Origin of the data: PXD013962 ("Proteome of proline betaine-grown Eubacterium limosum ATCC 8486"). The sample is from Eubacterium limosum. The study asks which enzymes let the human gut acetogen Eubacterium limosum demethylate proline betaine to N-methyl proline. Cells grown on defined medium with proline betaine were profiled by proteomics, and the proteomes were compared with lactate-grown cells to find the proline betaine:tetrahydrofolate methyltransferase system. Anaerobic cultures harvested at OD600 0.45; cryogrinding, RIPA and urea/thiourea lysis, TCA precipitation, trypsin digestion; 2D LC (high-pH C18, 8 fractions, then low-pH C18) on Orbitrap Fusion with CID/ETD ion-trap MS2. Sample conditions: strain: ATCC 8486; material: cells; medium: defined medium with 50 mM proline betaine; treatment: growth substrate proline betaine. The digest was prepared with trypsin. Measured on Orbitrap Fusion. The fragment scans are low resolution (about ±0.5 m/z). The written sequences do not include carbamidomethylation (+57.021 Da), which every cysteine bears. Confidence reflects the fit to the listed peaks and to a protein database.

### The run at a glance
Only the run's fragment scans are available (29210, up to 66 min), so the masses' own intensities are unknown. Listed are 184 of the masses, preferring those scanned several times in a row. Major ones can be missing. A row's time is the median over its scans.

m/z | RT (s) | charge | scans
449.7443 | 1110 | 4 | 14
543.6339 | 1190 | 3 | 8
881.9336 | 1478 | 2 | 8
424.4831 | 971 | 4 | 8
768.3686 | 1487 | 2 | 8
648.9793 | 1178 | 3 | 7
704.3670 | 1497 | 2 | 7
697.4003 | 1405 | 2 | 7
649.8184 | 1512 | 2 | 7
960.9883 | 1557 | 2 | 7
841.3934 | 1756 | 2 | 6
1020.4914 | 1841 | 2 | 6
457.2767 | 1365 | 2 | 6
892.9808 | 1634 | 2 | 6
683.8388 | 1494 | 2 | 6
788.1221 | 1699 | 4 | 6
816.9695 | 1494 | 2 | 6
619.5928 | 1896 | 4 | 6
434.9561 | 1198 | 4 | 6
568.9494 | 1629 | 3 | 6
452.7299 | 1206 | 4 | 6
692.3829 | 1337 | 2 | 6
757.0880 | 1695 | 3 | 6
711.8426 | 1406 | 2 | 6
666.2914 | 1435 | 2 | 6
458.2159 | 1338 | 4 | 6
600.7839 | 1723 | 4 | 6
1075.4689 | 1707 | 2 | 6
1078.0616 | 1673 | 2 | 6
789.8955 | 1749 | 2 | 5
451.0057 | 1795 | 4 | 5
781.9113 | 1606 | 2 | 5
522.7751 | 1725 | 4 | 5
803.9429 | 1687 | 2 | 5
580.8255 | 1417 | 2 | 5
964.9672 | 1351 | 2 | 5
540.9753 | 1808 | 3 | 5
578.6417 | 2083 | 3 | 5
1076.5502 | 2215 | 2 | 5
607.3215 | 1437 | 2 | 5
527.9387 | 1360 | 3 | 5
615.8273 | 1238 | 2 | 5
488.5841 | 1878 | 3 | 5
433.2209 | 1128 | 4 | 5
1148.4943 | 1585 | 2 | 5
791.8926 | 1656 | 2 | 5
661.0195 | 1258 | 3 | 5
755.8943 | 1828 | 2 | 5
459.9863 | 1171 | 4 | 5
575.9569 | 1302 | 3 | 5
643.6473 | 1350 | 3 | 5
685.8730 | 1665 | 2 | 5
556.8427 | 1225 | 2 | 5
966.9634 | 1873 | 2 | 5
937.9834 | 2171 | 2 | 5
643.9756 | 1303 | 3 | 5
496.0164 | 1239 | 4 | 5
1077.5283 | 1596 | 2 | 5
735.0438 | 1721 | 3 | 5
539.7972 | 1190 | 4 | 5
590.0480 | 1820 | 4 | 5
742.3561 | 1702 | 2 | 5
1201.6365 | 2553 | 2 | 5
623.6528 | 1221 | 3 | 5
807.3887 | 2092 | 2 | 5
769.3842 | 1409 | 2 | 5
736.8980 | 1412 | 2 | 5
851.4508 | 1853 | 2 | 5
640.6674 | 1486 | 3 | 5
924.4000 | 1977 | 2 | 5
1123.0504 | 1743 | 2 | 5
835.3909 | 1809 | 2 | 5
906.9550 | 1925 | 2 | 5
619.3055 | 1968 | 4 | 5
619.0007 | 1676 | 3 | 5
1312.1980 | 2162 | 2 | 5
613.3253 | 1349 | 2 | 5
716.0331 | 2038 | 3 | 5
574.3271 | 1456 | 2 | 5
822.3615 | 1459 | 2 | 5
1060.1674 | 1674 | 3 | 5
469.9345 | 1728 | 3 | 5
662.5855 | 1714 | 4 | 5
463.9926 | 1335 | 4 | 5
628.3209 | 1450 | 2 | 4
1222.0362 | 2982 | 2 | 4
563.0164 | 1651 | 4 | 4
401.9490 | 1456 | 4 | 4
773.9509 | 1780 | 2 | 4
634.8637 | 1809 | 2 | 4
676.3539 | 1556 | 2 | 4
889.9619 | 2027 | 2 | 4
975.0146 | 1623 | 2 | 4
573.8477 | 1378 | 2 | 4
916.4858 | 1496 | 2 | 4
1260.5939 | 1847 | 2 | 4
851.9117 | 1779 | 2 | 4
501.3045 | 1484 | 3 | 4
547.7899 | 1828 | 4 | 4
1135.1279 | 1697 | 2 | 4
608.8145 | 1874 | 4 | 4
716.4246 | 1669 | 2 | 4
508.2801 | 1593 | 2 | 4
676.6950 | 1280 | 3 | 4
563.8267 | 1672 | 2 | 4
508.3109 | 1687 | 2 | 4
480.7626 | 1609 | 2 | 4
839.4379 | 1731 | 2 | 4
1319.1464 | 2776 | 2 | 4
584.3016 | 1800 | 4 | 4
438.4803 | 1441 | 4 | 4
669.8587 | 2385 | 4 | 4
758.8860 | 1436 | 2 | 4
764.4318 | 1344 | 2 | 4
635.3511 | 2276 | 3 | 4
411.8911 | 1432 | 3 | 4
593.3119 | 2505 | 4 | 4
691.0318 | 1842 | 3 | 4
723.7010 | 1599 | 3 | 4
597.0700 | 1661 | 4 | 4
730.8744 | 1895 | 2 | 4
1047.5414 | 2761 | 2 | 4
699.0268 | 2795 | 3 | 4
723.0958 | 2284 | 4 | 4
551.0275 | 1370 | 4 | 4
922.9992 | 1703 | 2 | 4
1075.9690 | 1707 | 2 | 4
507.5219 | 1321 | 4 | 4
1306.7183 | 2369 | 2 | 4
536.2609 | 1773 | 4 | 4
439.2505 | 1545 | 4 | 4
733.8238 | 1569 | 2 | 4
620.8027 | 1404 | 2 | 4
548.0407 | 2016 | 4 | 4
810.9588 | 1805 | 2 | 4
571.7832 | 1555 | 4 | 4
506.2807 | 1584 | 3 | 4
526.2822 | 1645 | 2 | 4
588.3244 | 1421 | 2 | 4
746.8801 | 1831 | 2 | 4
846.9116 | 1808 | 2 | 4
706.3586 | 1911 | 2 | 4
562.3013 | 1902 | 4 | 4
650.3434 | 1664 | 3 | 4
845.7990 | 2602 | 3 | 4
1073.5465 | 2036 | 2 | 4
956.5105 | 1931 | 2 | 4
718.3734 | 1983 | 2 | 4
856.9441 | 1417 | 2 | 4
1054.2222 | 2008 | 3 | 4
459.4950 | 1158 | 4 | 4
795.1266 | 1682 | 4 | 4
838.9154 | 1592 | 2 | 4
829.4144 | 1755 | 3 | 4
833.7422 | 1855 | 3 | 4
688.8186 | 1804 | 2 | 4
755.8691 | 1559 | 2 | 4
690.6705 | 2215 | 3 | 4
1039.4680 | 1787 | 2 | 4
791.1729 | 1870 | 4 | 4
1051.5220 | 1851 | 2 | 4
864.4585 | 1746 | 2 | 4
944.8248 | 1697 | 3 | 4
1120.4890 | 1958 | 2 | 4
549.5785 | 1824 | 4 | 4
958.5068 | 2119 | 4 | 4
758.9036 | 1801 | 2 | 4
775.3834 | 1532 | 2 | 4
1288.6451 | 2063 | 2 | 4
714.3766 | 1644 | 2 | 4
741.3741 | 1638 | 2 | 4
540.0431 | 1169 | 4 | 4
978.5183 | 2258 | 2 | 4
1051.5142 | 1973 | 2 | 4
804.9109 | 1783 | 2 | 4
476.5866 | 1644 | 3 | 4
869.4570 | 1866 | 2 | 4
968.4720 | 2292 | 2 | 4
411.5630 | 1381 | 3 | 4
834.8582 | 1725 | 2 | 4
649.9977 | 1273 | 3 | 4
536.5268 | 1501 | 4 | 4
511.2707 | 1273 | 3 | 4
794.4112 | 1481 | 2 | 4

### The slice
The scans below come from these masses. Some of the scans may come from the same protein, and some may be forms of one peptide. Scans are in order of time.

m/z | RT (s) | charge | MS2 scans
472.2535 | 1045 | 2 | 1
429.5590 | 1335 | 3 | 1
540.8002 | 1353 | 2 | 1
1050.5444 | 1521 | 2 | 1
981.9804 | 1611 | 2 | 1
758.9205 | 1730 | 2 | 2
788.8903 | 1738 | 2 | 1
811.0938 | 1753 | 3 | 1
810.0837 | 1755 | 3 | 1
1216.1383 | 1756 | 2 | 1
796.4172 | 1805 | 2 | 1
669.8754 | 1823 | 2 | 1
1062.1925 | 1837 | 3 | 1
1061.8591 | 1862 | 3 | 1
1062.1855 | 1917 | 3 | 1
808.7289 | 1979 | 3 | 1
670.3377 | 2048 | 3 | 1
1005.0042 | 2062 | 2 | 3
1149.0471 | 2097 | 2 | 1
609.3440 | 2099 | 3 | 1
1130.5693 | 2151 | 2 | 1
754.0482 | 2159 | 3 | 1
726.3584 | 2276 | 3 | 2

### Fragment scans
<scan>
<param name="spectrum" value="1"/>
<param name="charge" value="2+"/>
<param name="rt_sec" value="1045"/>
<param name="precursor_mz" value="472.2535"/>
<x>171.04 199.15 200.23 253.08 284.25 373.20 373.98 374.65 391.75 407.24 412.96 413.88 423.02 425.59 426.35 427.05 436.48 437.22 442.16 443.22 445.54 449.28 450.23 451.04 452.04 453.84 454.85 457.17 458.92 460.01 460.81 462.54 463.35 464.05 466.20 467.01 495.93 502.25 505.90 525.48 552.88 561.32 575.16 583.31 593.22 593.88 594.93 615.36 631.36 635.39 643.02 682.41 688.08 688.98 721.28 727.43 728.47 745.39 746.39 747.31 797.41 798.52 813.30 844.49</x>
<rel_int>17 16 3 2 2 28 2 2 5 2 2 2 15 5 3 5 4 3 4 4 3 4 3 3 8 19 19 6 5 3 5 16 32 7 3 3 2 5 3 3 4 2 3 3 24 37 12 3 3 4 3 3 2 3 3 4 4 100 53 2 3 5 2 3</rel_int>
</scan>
Match: VVGGEAFHK, confident, 99%
Assignments:
284.25	y2
502.25	y4
631.36	y5
745.39	y7
373.20	y7^2
844.49	y8
423.02	y8^2
199.15	b2
442.16	b5
797.41	b8
727.43	y7-H2O
171.04	a2
463.35	parent-H2O^2
746.39	y7 iso1

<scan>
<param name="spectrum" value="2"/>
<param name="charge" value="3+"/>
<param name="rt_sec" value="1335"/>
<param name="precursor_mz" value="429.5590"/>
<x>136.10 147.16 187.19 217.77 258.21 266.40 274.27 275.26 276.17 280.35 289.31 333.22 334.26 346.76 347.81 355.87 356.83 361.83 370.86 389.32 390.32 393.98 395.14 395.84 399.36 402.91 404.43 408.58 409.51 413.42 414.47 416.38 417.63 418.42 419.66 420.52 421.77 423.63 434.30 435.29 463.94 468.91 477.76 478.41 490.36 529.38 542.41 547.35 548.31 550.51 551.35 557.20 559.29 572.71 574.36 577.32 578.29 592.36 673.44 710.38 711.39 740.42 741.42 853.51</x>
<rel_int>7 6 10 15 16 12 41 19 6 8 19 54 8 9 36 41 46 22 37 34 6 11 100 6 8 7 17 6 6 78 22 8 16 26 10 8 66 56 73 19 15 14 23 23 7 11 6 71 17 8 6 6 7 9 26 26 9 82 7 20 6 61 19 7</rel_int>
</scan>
Match: FKDVSYITGEK, confident, 99%
Assignments:
147.16	y1
333.22	y3
434.30	y4
217.77	y4^2
547.35	y5
274.27	y5^2
710.38	y6
355.87	y6^2
399.36	y7^2
490.36	b4
577.32	b5
289.31	b5^2
740.42	b6
370.86	b6^2
853.51	b7
477.76	b8^2
529.38	y5-H2O
346.76	y6-H2O^2
559.29	b5-H2O
280.35	b5-H2O^2
361.83	b6-H2O^2
418.42	b7-H2O^2
468.91	b8-H2O^2
258.21	b2-H2O or y2-H2O
423.63	parent-H2O^3
136.10	imm Y
435.29	y4 iso1
548.31	y5 iso1
578.29	b5 iso1
711.39	y6 iso1
741.42	b6 iso1

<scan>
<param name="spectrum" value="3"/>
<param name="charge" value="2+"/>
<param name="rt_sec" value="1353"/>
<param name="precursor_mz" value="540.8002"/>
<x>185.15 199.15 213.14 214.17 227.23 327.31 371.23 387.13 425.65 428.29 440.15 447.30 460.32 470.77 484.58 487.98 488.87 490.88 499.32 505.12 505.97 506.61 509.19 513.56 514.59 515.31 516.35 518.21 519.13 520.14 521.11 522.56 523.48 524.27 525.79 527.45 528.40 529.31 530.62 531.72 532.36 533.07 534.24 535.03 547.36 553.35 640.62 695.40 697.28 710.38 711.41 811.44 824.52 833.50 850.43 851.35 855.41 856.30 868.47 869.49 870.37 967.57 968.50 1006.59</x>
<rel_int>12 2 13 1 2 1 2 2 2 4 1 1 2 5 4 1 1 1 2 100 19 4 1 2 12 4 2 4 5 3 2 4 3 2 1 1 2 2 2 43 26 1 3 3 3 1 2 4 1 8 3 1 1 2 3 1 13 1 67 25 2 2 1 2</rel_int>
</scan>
Match: LVGTYSEIAK, confident, 99%
Assignments:
547.36	y5
710.38	y6
868.47	y8
213.14	b2
371.23	b4
534.24	b5
850.43	y8-H2O
185.15	a2
531.72	parent-H2O^2
711.41	y6 iso1
851.35	y8-H2O iso1
869.49	y8 iso1

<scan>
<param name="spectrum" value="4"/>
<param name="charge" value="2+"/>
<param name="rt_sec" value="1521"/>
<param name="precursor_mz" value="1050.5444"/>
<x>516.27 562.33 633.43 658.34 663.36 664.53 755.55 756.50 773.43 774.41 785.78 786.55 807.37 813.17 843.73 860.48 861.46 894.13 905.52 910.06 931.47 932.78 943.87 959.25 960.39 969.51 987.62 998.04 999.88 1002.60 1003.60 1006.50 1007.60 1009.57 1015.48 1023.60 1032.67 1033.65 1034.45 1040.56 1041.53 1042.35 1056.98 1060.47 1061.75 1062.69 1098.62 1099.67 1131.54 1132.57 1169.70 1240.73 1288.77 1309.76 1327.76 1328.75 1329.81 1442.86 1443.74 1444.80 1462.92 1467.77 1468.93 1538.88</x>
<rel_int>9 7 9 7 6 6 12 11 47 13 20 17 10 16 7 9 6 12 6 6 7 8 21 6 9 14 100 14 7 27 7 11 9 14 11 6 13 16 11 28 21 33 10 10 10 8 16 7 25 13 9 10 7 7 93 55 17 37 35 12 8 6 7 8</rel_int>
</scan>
Match: ITVTDKDPVEAANIANETAK, confident, 99%
Assignments:
562.33	y5
633.43	y6
860.48	y8
931.47	y9
1002.60	y10
1131.54	y11
1327.76	y13
1442.86	y14
843.73	y16^2
894.13	y17^2
658.34	b6
773.43	b7
969.51	b9
1098.62	b10
1169.70	b11
1240.73	b12
1467.77	b14
1538.88	b15
1309.76	y13-H2O
755.55	b7-H2O
774.41	b7 iso1
861.46	y8 iso1
1003.60	y10 iso1
1099.67	b10 iso1
1132.57	y11 iso1
1328.75	y13 iso1
1443.74	y14 iso1

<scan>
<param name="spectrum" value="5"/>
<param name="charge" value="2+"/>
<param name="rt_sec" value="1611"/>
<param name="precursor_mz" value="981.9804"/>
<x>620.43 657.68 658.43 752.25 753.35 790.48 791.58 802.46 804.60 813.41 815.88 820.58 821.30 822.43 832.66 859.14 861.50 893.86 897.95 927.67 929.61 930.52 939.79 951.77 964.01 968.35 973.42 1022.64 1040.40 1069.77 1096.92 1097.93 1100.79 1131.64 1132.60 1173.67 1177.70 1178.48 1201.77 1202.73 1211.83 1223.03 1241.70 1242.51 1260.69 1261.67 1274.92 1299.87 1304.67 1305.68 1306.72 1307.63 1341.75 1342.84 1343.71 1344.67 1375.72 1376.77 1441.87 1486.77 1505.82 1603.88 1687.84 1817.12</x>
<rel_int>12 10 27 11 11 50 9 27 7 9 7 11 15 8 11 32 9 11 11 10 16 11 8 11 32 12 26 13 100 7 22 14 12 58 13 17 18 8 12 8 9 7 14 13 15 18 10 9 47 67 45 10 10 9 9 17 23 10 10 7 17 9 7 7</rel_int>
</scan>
Match: FVLVEDEPEDGLSKEEK, confident, 99%
Assignments:
620.43	y5
790.48	y7
1131.64	y10
1260.69	y11
1375.72	y12
1603.88	y14
802.46	y14^2
859.14	y15^2
929.61	b8
1173.67	b10
1343.71	b12
1687.84	b15
1817.12	b16
1486.77	y13-H2O
804.60	a7
791.58	y7 iso1
930.52	b8 iso1
1132.60	y10 iso1
1376.77	y12 iso1

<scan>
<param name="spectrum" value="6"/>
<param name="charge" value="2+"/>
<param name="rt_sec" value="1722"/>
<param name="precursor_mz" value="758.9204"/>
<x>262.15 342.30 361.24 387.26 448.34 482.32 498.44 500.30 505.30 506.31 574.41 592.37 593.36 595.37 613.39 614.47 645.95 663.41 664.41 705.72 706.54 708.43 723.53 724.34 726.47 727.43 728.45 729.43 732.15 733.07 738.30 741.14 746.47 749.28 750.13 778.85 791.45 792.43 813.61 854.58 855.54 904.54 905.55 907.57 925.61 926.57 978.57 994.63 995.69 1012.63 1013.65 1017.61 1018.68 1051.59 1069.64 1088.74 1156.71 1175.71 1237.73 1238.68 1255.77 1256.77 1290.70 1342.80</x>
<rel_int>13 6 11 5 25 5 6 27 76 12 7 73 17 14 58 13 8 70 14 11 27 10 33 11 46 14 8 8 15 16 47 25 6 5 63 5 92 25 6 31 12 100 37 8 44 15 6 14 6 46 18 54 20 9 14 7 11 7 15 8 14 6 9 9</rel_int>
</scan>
Match: LLDSAIIQASGSVSR, confident, 99%
Assignments:
262.15	y2
361.24	y3
448.34	y4
505.30	y5
592.37	y6
663.41	y7
791.45	y8
904.54	y9
1017.61	y10
1088.74	y11
1175.71	y12
1290.70	y13
645.95	y13^2
342.30	b3
500.30	b5
613.39	b6
726.47	b7
854.58	b8
925.61	b9
1012.63	b10
1069.64	b11
1156.71	b12
1255.77	b13
1342.80	b14
574.41	y6-H2O
387.26	y8-H2O^2
482.32	b5-H2O
595.37	b6-H2O
708.43	b7-H2O
907.57	b9-H2O
994.63	b10-H2O
1051.59	b11-H2O
1237.73	b13-H2O
750.13	parent-H2O^2
506.31	y5 iso1
593.36	y6 iso1
614.47	b6 iso1
664.41	y7 iso1
727.43	b7 iso1
792.43	y8 iso1
855.54	b8 iso1
905.55	y9 iso1
926.57	b9 iso1
1013.65	b10 iso1
1018.68	y10 iso1
1256.77	b13 iso1

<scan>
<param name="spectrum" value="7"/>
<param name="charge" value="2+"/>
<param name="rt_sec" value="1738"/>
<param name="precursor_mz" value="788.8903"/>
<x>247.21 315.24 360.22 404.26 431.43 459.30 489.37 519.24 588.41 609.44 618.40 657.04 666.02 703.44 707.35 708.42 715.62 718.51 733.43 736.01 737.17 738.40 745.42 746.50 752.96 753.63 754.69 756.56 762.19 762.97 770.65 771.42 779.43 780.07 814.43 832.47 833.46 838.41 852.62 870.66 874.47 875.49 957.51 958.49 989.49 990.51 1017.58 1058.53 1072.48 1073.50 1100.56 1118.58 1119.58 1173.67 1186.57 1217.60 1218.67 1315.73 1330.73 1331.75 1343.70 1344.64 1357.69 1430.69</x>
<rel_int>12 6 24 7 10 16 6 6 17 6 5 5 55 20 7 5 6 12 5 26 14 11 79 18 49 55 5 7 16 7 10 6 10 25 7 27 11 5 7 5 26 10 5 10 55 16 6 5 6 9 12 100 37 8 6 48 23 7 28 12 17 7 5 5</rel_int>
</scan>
Compared with scan 5, this peptide measures about 386.18 Da lighter. Shared peaks include scan 5's b10 and b12. Shifted by that mass: scan 5's b16 to 1430.69 (b13 here), y7 to 404.26 (y4 here), y10 to 745.42 (y7 here), y11 to 874.47 (y8 here), y12 to 989.49 (y9 here).
Match: FVLVEDEPEDGLSK, confident, 99%
Assignments:
404.26	y4
519.24	y5
745.42	y7
874.47	y8
989.49	y9
1118.58	y10
1217.60	y11
609.44	y11^2
1330.73	y12
666.02	y12^2
715.62	y13^2
247.21	b2
360.22	b3
459.30	b4
588.41	b5
703.44	b6
832.47	b7
1058.53	b9
1173.67	b10
1343.70	b12
1430.69	b13
1100.56	y10-H2O
814.43	b7-H2O
431.43	a4
1315.73	a12
780.07	parent-H2O^2
746.50	y7 iso1
833.46	b7 iso1
875.49	y8 iso1
990.51	y9 iso1
1119.58	y10 iso1
1218.67	y11 iso1
1331.75	y12 iso1
1344.64	b12 iso1

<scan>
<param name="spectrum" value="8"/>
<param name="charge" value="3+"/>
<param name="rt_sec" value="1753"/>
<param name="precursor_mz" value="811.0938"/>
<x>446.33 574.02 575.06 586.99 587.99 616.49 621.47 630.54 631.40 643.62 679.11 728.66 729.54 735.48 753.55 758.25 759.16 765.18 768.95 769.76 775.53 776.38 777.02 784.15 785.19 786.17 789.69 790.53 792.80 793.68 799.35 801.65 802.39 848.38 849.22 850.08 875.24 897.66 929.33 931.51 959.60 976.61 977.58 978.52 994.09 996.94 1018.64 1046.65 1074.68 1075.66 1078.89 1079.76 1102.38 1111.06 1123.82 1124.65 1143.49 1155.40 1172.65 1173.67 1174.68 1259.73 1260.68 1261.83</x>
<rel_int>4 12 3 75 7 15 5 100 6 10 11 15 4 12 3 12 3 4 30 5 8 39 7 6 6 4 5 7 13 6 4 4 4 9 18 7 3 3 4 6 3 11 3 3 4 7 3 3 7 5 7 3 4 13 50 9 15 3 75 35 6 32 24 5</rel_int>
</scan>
Match: GKPISLHYSYIPVQLCEGIEK, confident, 99%
Assignments:
446.33	y4
735.48	y6
848.38	y7
976.61	y8
1172.65	y10
586.99	y10^2
643.62	y11^2
1018.64	y17^2
1123.82	y19^2
574.02	b10^2
1259.73	b11
630.54	b11^2
679.11	b12^2
728.66	b13^2
792.80	b14^2
849.22	b15^2
1143.49	b20^2
977.58	y8 iso1
1173.67	y10 iso1
1260.68	b11 iso1

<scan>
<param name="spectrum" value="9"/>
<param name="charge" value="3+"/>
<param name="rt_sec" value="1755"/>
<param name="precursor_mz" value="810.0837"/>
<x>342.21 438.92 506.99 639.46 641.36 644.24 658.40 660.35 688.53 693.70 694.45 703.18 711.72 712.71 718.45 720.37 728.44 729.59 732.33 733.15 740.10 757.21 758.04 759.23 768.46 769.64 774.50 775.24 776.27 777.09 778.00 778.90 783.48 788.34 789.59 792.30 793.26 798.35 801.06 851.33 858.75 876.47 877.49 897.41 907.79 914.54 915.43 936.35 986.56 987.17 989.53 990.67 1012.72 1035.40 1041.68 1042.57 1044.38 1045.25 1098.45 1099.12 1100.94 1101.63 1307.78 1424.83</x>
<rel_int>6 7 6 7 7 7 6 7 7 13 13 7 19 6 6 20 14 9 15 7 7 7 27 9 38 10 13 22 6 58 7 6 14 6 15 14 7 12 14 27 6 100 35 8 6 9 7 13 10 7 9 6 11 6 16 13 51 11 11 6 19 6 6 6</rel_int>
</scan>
Match: NNIDTGIWKPQTAIPSESELSK, confident, 99%
Assignments:
876.47	y8
438.92	y8^2
989.53	y9
693.70	y13^2
758.04	y14^2
851.33	y15^2
907.79	y16^2
936.35	y17^2
986.56	y18^2
1044.38	y19^2
1100.94	y20^2
342.21	b3
728.44	b7
914.54	b8
720.37	b13^2
777.09	b14^2
1041.68	b19^2
1098.45	b20^2
897.41	b8-NH3
729.59	b7 iso1
877.49	y8 iso1
990.67	y9 iso1

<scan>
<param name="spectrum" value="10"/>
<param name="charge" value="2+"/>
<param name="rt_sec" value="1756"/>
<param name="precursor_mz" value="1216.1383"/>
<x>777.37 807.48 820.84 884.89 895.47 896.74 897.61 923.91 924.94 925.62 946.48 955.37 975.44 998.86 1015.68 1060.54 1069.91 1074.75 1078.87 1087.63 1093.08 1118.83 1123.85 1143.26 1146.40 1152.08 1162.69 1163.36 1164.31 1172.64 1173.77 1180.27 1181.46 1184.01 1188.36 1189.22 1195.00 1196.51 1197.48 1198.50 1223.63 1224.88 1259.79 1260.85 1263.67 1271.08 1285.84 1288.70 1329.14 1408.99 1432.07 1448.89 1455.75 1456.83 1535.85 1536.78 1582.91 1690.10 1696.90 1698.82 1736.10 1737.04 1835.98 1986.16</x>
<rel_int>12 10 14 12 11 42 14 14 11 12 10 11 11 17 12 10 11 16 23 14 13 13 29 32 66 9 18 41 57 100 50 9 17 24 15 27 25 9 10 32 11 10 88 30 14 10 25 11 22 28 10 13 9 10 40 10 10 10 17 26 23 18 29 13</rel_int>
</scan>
The same neutral mass as scan 8, in a different charge state and at about the same time. Shared peaks include that scan's b11, b20^2, y10 and y19^2.
Match: GKPISLHYSYIPVQLCEGIEK, confident, 99%
Assignments:
1172.64	y10
1285.84	y11
1448.89	y12
1535.85	y13
1698.82	y14
1835.98	y15
1123.85	y19^2
896.74	b8
1146.40	b10
1259.79	b11
1455.75	b13
1696.90	b15
1986.16	b17
1078.87	b19^2
1143.26	b20^2
897.61	b8 iso1
1173.77	y10 iso1
1260.85	b11 iso1
1456.83	b13 iso1
1536.78	y13 iso1

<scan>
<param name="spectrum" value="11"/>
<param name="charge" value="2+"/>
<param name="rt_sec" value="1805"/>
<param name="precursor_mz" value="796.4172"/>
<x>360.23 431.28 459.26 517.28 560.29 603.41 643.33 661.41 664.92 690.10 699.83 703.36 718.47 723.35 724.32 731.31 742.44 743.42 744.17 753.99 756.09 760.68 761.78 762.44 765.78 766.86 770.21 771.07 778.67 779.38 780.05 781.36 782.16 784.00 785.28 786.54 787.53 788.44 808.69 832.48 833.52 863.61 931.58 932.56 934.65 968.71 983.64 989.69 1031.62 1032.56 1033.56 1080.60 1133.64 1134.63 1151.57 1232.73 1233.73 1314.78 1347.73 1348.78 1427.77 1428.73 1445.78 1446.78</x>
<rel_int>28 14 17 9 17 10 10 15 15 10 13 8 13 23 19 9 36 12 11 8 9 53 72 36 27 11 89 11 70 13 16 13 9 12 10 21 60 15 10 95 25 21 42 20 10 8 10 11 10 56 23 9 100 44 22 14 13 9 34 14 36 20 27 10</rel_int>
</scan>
Match: MIDVTTVNDTELIK, confident, 99%
Assignments:
603.41	y5
718.47	y6
832.48	y7
931.58	y8
1032.56	y9
1133.64	y10
1232.73	y11
1347.73	y12
360.23	b3
459.26	b4
560.29	b5
661.41	b6
1445.78	b13
643.33	b6-H2O
742.44	b7-H2O
1427.77	b13-H2O
431.28	a4
787.53	parent-H2O^2
743.42	b7-H2O iso1
833.52	y7 iso1
932.56	y8 iso1
1033.56	y9 iso1
1134.63	y10 iso1
1233.73	y11 iso1
1348.78	y12 iso1
1446.78	b13 iso1

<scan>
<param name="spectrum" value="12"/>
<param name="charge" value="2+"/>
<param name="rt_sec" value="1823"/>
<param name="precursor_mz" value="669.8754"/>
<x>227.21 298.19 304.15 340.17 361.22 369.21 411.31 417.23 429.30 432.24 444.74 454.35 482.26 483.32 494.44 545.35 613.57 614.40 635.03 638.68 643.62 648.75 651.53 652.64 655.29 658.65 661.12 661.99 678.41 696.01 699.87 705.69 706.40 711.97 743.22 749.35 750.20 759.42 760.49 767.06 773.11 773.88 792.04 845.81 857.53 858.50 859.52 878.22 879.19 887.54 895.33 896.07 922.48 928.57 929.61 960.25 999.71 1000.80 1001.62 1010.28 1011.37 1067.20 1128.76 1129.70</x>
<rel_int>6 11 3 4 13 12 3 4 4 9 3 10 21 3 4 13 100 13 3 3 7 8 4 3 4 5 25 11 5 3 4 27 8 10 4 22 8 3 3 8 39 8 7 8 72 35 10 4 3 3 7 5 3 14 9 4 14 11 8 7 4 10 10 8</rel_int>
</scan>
Match: IPEAAPVMLIER, confident, 99%
Assignments:
304.15	y2
417.23	y3
760.49	y6
857.53	y7
429.30	y7^2
928.57	y8
999.71	y9
1128.76	y10
613.57	y11^2
340.17	b3
411.31	b4
482.26	b5
678.41	b7
922.48	b9
454.35	a5
661.12	parent-H2O^2
483.32	b5 iso1
858.50	y7 iso1
929.61	y8 iso1
1000.80	y9 iso1
1129.70	y10 iso1

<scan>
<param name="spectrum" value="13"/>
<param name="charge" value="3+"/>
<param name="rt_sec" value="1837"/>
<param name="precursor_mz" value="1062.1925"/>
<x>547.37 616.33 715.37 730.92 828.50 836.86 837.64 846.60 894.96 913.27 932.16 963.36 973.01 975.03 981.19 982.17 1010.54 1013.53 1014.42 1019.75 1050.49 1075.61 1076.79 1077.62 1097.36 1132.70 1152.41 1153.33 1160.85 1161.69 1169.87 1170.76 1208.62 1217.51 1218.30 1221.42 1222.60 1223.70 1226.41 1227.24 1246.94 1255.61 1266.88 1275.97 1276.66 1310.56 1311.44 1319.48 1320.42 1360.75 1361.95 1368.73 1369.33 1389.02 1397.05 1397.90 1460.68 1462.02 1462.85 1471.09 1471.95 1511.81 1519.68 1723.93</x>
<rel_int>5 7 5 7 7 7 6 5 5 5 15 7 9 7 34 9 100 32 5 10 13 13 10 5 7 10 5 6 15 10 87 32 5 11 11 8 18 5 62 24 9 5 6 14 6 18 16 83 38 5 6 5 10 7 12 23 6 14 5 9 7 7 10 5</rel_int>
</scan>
Match: SGVFGVSVLGQNNHDLVTHFGFQSGHTVDK picked at isotope +1, fairly confident, 85% or SGVFGVSVLGQN[+0.9840]NHDLVTHFGFQSGHTVDK, doubtful, 5%
Deamidation and a 13C precursor both add about 1 Da.
Assignments for the leading candidate:
1075.61	y10
1222.60	y11
1460.68	y13
730.92	y13^2
836.86	y15^2
963.36	y17^2
1169.87	y21^2
1226.41	y22^2
1275.97	y23^2
1319.48	y24^2
932.16	y26^3
1471.09	y27^2
981.19	y27^3
547.37	b6
846.60	b9
1511.81	b15
1723.93	b17
1221.42	b23^2
1361.95	b26^2
1519.68	b29^2
1160.85	y21-H2O^2
1266.88	y23-H2O^2
616.33	b7-H2O
715.37	b8-H2O
1013.53	b29^3 or b11-H2O
1397.05	y26^2 or b14
1462.02	b28^2 or y27-H2O^2
1076.79	y10 iso1
1223.70	y11 iso1

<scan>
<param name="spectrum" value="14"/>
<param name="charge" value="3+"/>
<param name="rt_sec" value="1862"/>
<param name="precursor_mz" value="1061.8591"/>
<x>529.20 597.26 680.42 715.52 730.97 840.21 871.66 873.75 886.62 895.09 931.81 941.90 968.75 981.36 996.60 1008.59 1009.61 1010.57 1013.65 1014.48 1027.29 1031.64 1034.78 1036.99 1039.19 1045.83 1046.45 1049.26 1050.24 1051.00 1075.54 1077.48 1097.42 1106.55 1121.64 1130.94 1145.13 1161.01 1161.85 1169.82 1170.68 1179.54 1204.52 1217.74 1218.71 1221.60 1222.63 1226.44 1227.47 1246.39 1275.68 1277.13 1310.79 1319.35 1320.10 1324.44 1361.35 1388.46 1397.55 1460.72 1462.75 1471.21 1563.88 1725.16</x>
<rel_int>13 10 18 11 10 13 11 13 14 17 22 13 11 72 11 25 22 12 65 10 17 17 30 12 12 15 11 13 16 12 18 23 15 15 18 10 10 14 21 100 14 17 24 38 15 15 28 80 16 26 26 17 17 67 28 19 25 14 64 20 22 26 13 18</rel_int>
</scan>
Match: SGVFGVSVLGQNNHDLVTHFGFQSGHTVDK, confident, 99%
Assignments:
871.66	y8
1075.54	y10
1222.63	y11
1460.72	y13
730.97	y13^2
1077.48	y19^2
1169.82	y21^2
1226.44	y22^2
1275.68	y23^2
1319.35	y24^2
1397.55	y26^2
1471.21	y27^2
1031.64	b11
1221.60	b23^2
1204.52	y11-H2O
680.42	y12^2 or y18^3
1013.65	b11-H2O or b29^3

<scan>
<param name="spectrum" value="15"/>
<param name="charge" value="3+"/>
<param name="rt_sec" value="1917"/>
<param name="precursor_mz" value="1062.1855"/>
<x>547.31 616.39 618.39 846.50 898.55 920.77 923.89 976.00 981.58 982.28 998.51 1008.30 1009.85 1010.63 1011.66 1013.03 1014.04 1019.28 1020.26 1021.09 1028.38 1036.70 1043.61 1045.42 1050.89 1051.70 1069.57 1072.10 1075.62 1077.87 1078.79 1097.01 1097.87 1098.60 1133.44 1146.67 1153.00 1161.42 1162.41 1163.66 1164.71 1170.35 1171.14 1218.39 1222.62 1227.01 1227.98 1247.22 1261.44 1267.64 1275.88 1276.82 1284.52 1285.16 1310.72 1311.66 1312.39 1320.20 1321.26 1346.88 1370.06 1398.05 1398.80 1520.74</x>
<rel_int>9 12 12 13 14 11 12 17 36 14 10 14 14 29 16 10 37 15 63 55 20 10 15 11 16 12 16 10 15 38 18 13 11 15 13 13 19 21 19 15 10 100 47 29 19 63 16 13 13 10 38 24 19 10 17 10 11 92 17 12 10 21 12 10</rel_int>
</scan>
Relative to scan 14, this peptide measures about 0.98 Da heavier. Shared peaks include that scan's y10, y11, y19^2, y23^2 and y26^2.
Match: SGVFGVSVLGQN[+0.9840]NHDLVTHFGFQSGHTVDK, leaning, 65% or SGVFGVSVLGQNN[+0.9840]HDLVTHFGFQSGHTVDK, doubtful, 20%
Same sequence; the site is what is uncertain.
Assignments for the leading candidate:
1075.62	y10
1222.62	y11
1020.26	y18^2
1077.87	y19^2
1170.35	y21^2
1227.01	y22^2
1275.88	y23^2
1398.05	y26^2
1520.74	y28^2
547.31	b6
846.50	b9
1146.67	b12
982.28	b19^2
616.39	b7-H2O

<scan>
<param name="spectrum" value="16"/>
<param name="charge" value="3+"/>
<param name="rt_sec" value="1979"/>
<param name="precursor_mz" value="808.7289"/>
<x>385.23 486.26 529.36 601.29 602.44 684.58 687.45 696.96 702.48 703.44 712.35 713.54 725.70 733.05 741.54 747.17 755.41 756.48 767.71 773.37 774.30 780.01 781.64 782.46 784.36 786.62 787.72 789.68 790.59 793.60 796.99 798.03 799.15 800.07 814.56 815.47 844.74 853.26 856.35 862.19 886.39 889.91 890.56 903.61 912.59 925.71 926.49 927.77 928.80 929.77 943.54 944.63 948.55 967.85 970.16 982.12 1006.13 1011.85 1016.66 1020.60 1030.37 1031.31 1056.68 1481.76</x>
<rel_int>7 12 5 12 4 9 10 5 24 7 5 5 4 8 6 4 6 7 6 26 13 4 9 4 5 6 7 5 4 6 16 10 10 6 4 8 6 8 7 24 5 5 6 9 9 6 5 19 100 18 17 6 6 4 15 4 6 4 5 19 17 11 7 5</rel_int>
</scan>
Match: DGDKIN[+0.9840]GMTSNSFIQITDTPLR, tentative, 50% or DGDKINGMTSN[+0.9840]SFIQITDTPLR, tentative, 40%
Same sequence; the site is what is uncertain.
Assignments for the leading candidate:
385.23	y3
486.26	y4
601.29	y5
702.48	y6
815.47	y7
943.54	y8
1056.68	y9
948.55	y17^2
529.36	b5
1481.76	b14
741.54	b14^2
862.19	b16^2
912.59	b17^2
970.16	b18^2
903.61	b17-H2O^2
1020.60	b19^2 or b10
602.44	y5 iso1
703.44	y6 iso1
944.63	y8 iso1

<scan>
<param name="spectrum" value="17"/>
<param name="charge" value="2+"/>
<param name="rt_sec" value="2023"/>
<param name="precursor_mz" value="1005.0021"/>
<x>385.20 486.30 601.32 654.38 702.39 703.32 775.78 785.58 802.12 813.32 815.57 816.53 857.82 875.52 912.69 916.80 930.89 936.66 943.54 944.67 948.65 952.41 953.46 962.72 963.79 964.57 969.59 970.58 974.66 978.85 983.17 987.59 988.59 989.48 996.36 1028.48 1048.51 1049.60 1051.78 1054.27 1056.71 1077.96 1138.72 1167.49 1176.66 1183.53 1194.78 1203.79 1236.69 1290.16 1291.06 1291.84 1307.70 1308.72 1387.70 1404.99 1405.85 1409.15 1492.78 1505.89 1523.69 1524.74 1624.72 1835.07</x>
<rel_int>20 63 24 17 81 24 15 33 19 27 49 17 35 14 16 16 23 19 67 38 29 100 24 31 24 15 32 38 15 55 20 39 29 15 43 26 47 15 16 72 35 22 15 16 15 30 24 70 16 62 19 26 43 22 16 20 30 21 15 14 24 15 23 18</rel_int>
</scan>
Match: INGMTSN[+0.9840]SFIQITDTPLR, tentative, 60% or IN[+0.9840]GMTSNSFIQITDTPLR, doubtful, 30%
Same sequence; the site is what is uncertain.
Assignments for the leading candidate:
385.20	y3
486.30	y4
601.32	y5
815.57	y7
943.54	y8
1056.71	y9
1203.79	y10
1405.85	y12
1492.78	y13
948.65	y17^2
1307.70	b12
1523.69	b14
1624.72	b15
1835.07	b17
1048.51	b10-H2O
1176.66	b11-H2O
702.39	y6 or b7-NH3
996.36	parent-H2O^2
816.53	y7 iso1
944.67	y8 iso1
1049.60	b10-H2O iso1
1308.72	b12 iso1
1524.74	b14 iso1

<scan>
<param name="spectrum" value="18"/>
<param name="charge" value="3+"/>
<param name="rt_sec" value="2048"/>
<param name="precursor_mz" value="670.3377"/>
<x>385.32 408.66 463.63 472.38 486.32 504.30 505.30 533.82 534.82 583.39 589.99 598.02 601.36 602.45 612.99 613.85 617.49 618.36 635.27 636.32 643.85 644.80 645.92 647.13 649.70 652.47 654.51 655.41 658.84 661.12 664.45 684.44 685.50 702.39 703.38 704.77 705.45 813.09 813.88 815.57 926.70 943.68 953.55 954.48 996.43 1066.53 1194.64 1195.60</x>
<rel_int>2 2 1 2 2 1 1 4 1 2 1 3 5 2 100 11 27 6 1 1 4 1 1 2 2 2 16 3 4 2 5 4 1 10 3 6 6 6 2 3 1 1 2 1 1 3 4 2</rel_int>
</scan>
Match: IN[+0.9840]GMTSNSFIQITDTPLR, tentative, 55% or INGMTSN[+0.9840]SFIQITDTPLR, doubtful, 35%
Assignments for the leading candidate:
385.32	y3
601.36	y5
702.39	y6
815.57	y7
953.55	b9
1066.53	b10
533.82	b10^2
1194.64	b11
598.02	b11^2
654.51	b12^2
813.09	b15^2
684.44	y6-H2O
664.45	parent-H2O^3
602.45	y5 iso1
685.50	y6-H2O iso1
703.38	y6 iso1
954.48	b9 iso1
1195.60	b11 iso1

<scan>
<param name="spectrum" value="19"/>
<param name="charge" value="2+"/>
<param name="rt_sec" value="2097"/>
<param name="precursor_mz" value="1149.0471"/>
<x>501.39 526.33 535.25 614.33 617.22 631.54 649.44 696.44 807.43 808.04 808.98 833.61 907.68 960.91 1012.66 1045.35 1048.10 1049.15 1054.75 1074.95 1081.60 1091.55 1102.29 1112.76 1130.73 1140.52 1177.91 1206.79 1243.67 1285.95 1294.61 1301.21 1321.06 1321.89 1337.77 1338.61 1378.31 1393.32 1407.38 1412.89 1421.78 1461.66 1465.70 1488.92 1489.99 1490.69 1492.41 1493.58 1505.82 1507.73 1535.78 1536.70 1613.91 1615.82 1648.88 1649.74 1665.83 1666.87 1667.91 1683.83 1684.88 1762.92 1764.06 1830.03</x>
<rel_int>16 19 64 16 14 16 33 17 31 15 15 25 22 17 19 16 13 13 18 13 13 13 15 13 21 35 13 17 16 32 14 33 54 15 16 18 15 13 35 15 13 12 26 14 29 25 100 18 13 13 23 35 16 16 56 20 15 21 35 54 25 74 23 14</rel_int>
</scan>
Match: ICQLVFAQMDEEALNPYAGK, confident, 99%
Assignments:
535.25	y5
649.44	y6
833.61	y8
1337.77	y12
1465.70	y13
1536.70	y14
1683.83	y15
1012.66	y18^2
614.33	b5
1535.78	b13
1648.88	b14
1762.92	b15
1665.83	y15-H2O
1666.87	y15-NH3
1507.73	a13
1091.55	b9 or y10
1206.79	y11 or b10
1140.52	parent-H2O^2
1649.74	b14 iso1
1684.88	y15 iso1
1764.06	b15 iso1

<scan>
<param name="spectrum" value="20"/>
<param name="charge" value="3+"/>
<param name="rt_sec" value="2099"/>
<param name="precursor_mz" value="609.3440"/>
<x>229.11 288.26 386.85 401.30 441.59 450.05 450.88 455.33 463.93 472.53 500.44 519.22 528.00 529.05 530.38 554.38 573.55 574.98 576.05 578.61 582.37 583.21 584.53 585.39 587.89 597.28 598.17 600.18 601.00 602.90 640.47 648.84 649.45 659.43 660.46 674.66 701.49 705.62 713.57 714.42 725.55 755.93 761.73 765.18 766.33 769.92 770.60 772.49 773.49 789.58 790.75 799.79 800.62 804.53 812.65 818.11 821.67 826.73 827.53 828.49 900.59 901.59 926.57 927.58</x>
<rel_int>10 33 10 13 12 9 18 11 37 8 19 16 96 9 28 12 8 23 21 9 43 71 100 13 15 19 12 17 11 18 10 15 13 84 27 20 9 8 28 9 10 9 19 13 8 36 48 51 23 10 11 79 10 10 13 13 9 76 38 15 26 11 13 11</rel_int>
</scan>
Match: NNPKPLYVQLEELIR, confident, 99%
Assignments:
288.26	y2
401.30	y3
530.38	y4
659.43	y5
772.49	y6
900.59	y7
450.88	y7^2
500.44	y8^2
799.79	y13^2
229.11	b2
926.57	b8
463.93	b8^2
528.00	b9^2
584.53	b10^2
648.84	b11^2
713.57	b12^2
769.92	b13^2
826.73	b14^2
660.46	y5 iso1
773.49	y6 iso1
901.59	y7 iso1

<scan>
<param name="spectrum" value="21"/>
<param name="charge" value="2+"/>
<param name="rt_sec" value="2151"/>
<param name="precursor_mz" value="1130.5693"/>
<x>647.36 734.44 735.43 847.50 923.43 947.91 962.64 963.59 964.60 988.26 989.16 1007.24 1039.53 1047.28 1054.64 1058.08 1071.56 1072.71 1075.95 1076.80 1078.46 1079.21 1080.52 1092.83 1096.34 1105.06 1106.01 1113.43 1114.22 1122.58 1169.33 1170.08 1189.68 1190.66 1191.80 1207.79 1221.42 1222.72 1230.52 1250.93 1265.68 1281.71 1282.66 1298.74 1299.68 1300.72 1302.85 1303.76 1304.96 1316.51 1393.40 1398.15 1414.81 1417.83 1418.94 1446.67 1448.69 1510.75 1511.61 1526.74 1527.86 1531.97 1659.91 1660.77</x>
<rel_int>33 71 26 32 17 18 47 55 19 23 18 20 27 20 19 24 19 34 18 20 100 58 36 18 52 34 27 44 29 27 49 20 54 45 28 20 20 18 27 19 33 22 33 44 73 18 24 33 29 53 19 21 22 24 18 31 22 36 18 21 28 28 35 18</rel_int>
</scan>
Match: SVVSEVENNLNLDLSDGQLSK, fairly confident, 90%
Assignments:
647.36	y6
734.44	y7
847.50	y8
962.64	y9
1189.68	y11
1302.85	y12
1659.91	y15
988.26	y18^2
1071.56	b10
1298.74	b12
1526.74	b14
1054.64	b10-NH3
1281.71	b12-NH3
735.43	y7 iso1
1190.66	y11 iso1
1660.77	y15 iso1

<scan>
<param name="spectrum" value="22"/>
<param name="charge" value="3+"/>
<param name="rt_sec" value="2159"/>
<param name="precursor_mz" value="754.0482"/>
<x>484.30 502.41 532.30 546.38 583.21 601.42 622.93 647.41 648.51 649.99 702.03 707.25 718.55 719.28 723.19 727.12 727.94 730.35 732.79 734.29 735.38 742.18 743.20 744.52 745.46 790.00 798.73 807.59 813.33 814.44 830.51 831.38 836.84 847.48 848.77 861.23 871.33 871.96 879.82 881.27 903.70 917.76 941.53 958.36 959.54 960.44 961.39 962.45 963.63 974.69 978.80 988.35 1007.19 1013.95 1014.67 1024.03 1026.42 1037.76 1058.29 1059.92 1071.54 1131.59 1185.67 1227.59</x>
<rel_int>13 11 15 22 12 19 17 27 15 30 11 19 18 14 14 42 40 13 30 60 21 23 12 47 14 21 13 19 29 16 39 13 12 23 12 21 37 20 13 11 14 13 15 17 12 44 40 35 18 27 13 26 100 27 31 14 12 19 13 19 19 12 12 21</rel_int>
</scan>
Same neutral mass as scan 21, in a different charge state and at about the same time. Shared peaks include that scan's b10, y6, y7, y8 and y18^2.
Match: SVVSEVENNLNLDLSDGQLSK, confident, 99%
Assignments:
532.30	y5
647.41	y6
734.29	y7
847.48	y8
830.51	y15^2
988.35	y18^2
1037.76	y19^2
502.41	b5
601.42	b6
730.35	b7
958.36	b9
1071.54	b10
1185.67	b11
649.99	b12^2
707.25	b13^2
807.59	b15^2
1013.95	b19^2
484.30	b5-H2O
583.21	b6-H2O
648.51	y6 iso1
735.38	y7 iso1
959.54	b9 iso1

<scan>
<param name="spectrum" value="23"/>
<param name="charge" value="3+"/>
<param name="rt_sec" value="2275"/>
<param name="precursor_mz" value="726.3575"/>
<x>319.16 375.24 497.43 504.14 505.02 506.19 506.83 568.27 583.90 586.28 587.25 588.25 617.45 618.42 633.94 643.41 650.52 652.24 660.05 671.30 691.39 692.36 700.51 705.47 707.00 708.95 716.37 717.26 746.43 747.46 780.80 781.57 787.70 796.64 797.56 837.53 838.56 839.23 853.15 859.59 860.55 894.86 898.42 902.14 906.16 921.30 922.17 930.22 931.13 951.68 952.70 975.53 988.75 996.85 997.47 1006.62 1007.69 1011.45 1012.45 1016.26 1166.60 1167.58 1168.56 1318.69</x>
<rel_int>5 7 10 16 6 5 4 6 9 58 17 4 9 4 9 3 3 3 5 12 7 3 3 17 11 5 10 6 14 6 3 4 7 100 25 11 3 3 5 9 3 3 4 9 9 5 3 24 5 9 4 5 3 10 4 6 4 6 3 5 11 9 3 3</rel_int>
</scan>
Match: TGCPGLPNTLCFIELEVEK, confident, 99%
Assignments:
375.24	y3
617.45	y5
746.43	y6
859.59	y7
1006.62	y8
1166.60	y9
583.90	y9^2
796.64	y13^2
853.15	y14^2
930.22	y16^2
319.16	b3
898.42	b9
1011.45	b10
1318.69	b12
716.37	b13^2
837.53	b15^2
902.14	b16^2
951.68	b17^2
568.27	b6-H2O
497.43	b10-H2O^2
504.14	y8^2 or y4
586.28	b6 or b11^2
618.42	y5 iso1
747.46	y6 iso1
860.55	y7 iso1
1007.69	y8 iso1
1012.45	b10 iso1
1167.58	y9 iso1

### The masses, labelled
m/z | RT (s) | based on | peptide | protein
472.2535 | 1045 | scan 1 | VVGGEAFHK | High molecular weight rubredoxin (A0A6N3HNF0)
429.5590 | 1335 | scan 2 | FKDVSYITGEK | High molecular weight rubredoxin (A0A6N3HNF0)
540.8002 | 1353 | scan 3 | LVGTYSEIAK | Wzz/FepE/Etk N-terminal domain-containing protein (A0AAC9QVX0)
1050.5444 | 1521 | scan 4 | ITVTDKDPVEAANIANETAK | Wzz/FepE/Etk N-terminal domain-containing protein (A0AAC9QVX0)
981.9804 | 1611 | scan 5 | FVLVEDEPEDGLSKEEK | High molecular weight rubredoxin (A0A6N3HNF0)
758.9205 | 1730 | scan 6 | LLDSAIIQASGSVSR | Transcriptional regulator (A0AAC9QTA3)
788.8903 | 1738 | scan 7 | FVLVEDEPEDGLSK | High molecular weight rubredoxin (A0A6N3HNF0)
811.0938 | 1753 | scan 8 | GKPISLHYSYIPVQLCEGIEK | Transcriptional regulator (A0AAC9QTA3)
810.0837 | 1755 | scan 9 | NNIDTGIWKPQTAIPSESELSK | Transcriptional regulator (A0AAC9QTA3)
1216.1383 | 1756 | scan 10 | GKPISLHYSYIPVQLCEGIEK | Transcriptional regulator (A0AAC9QTA3)
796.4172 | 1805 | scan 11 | MIDVTTVNDTELIK | Wzz/FepE/Etk N-terminal domain-containing protein (A0AAC9QVX0)
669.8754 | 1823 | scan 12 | IPEAAPVMLIER | Transcriptional regulator (A0AAC9QTA3)
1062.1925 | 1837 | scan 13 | SGVFGVSVLGQNNHDLVTHFGFQSGHTVDK picked at isotope +1 | High molecular weight rubredoxin (A0A6N3HNF0)
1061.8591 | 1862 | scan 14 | SGVFGVSVLGQNNHDLVTHFGFQSGHTVDK | High molecular weight rubredoxin (A0A6N3HNF0)
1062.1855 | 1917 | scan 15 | SGVFGVSVLGQN[+0.9840]NHDLVTHFGFQSGHTVDK (uncertain) | High molecular weight rubredoxin (A0A6N3HNF0), if the peptide is right
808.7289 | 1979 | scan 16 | DGDKIN[+0.9840]GMTSNSFIQITDTPLR (site uncertain) | High molecular weight rubredoxin (A0A6N3HNF0)
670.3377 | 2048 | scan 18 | IN[+0.9840]GMTSNSFIQITDTPLR (uncertain) | High molecular weight rubredoxin (A0A6N3HNF0)
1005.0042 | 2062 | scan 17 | INGMTSN[+0.9840]SFIQITDTPLR (site uncertain) | High molecular weight rubredoxin (A0A6N3HNF0)
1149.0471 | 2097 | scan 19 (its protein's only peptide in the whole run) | ICQLVFAQMDEEALNPYAGK | dcd (rests on one peptide)
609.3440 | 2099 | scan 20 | NNPKPLYVQLEELIR | Transcriptional regulator (A0AAC9QTA3)
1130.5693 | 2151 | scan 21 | SVVSEVENNLNLDLSDGQLSK | Wzz/FepE/Etk N-terminal domain-containing protein (A0AAC9QVX0)
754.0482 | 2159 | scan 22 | SVVSEVENNLNLDLSDGQLSK | Wzz/FepE/Etk N-terminal domain-containing protein (A0AAC9QVX0)
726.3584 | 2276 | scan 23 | TGCPGLPNTLCFIELEVEK | High molecular weight rubredoxin (A0A6N3HNF0)

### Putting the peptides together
- Scans 1, 2, 5, 7, 13, 14, 16, 17, 18 and 23: 8 peptides of High molecular weight rubredoxin (hrb_1, A0A6N3HNF0). These scans cover residues 75-91, 112-133, 151-210 and 224-232 of its 245 residues. Scan 15 may belong here too.
- Scans 3, 4, 11, 21 and 22: 4 peptides of Wzz/FepE/Etk N-terminal domain-containing protein (B2M23_14035, A0AAC9QVX0). These scans cover residues 75-84 and 87-141 of its 236 residues.
- Scans 6, 8, 9, 10, 12 and 20: 5 peptides of Transcriptional regulator (B2M23_07000, A0AAC9QTA3). These scans cover residues 7-43, 105-119, 123-134 and 140-160 of its 244 residues.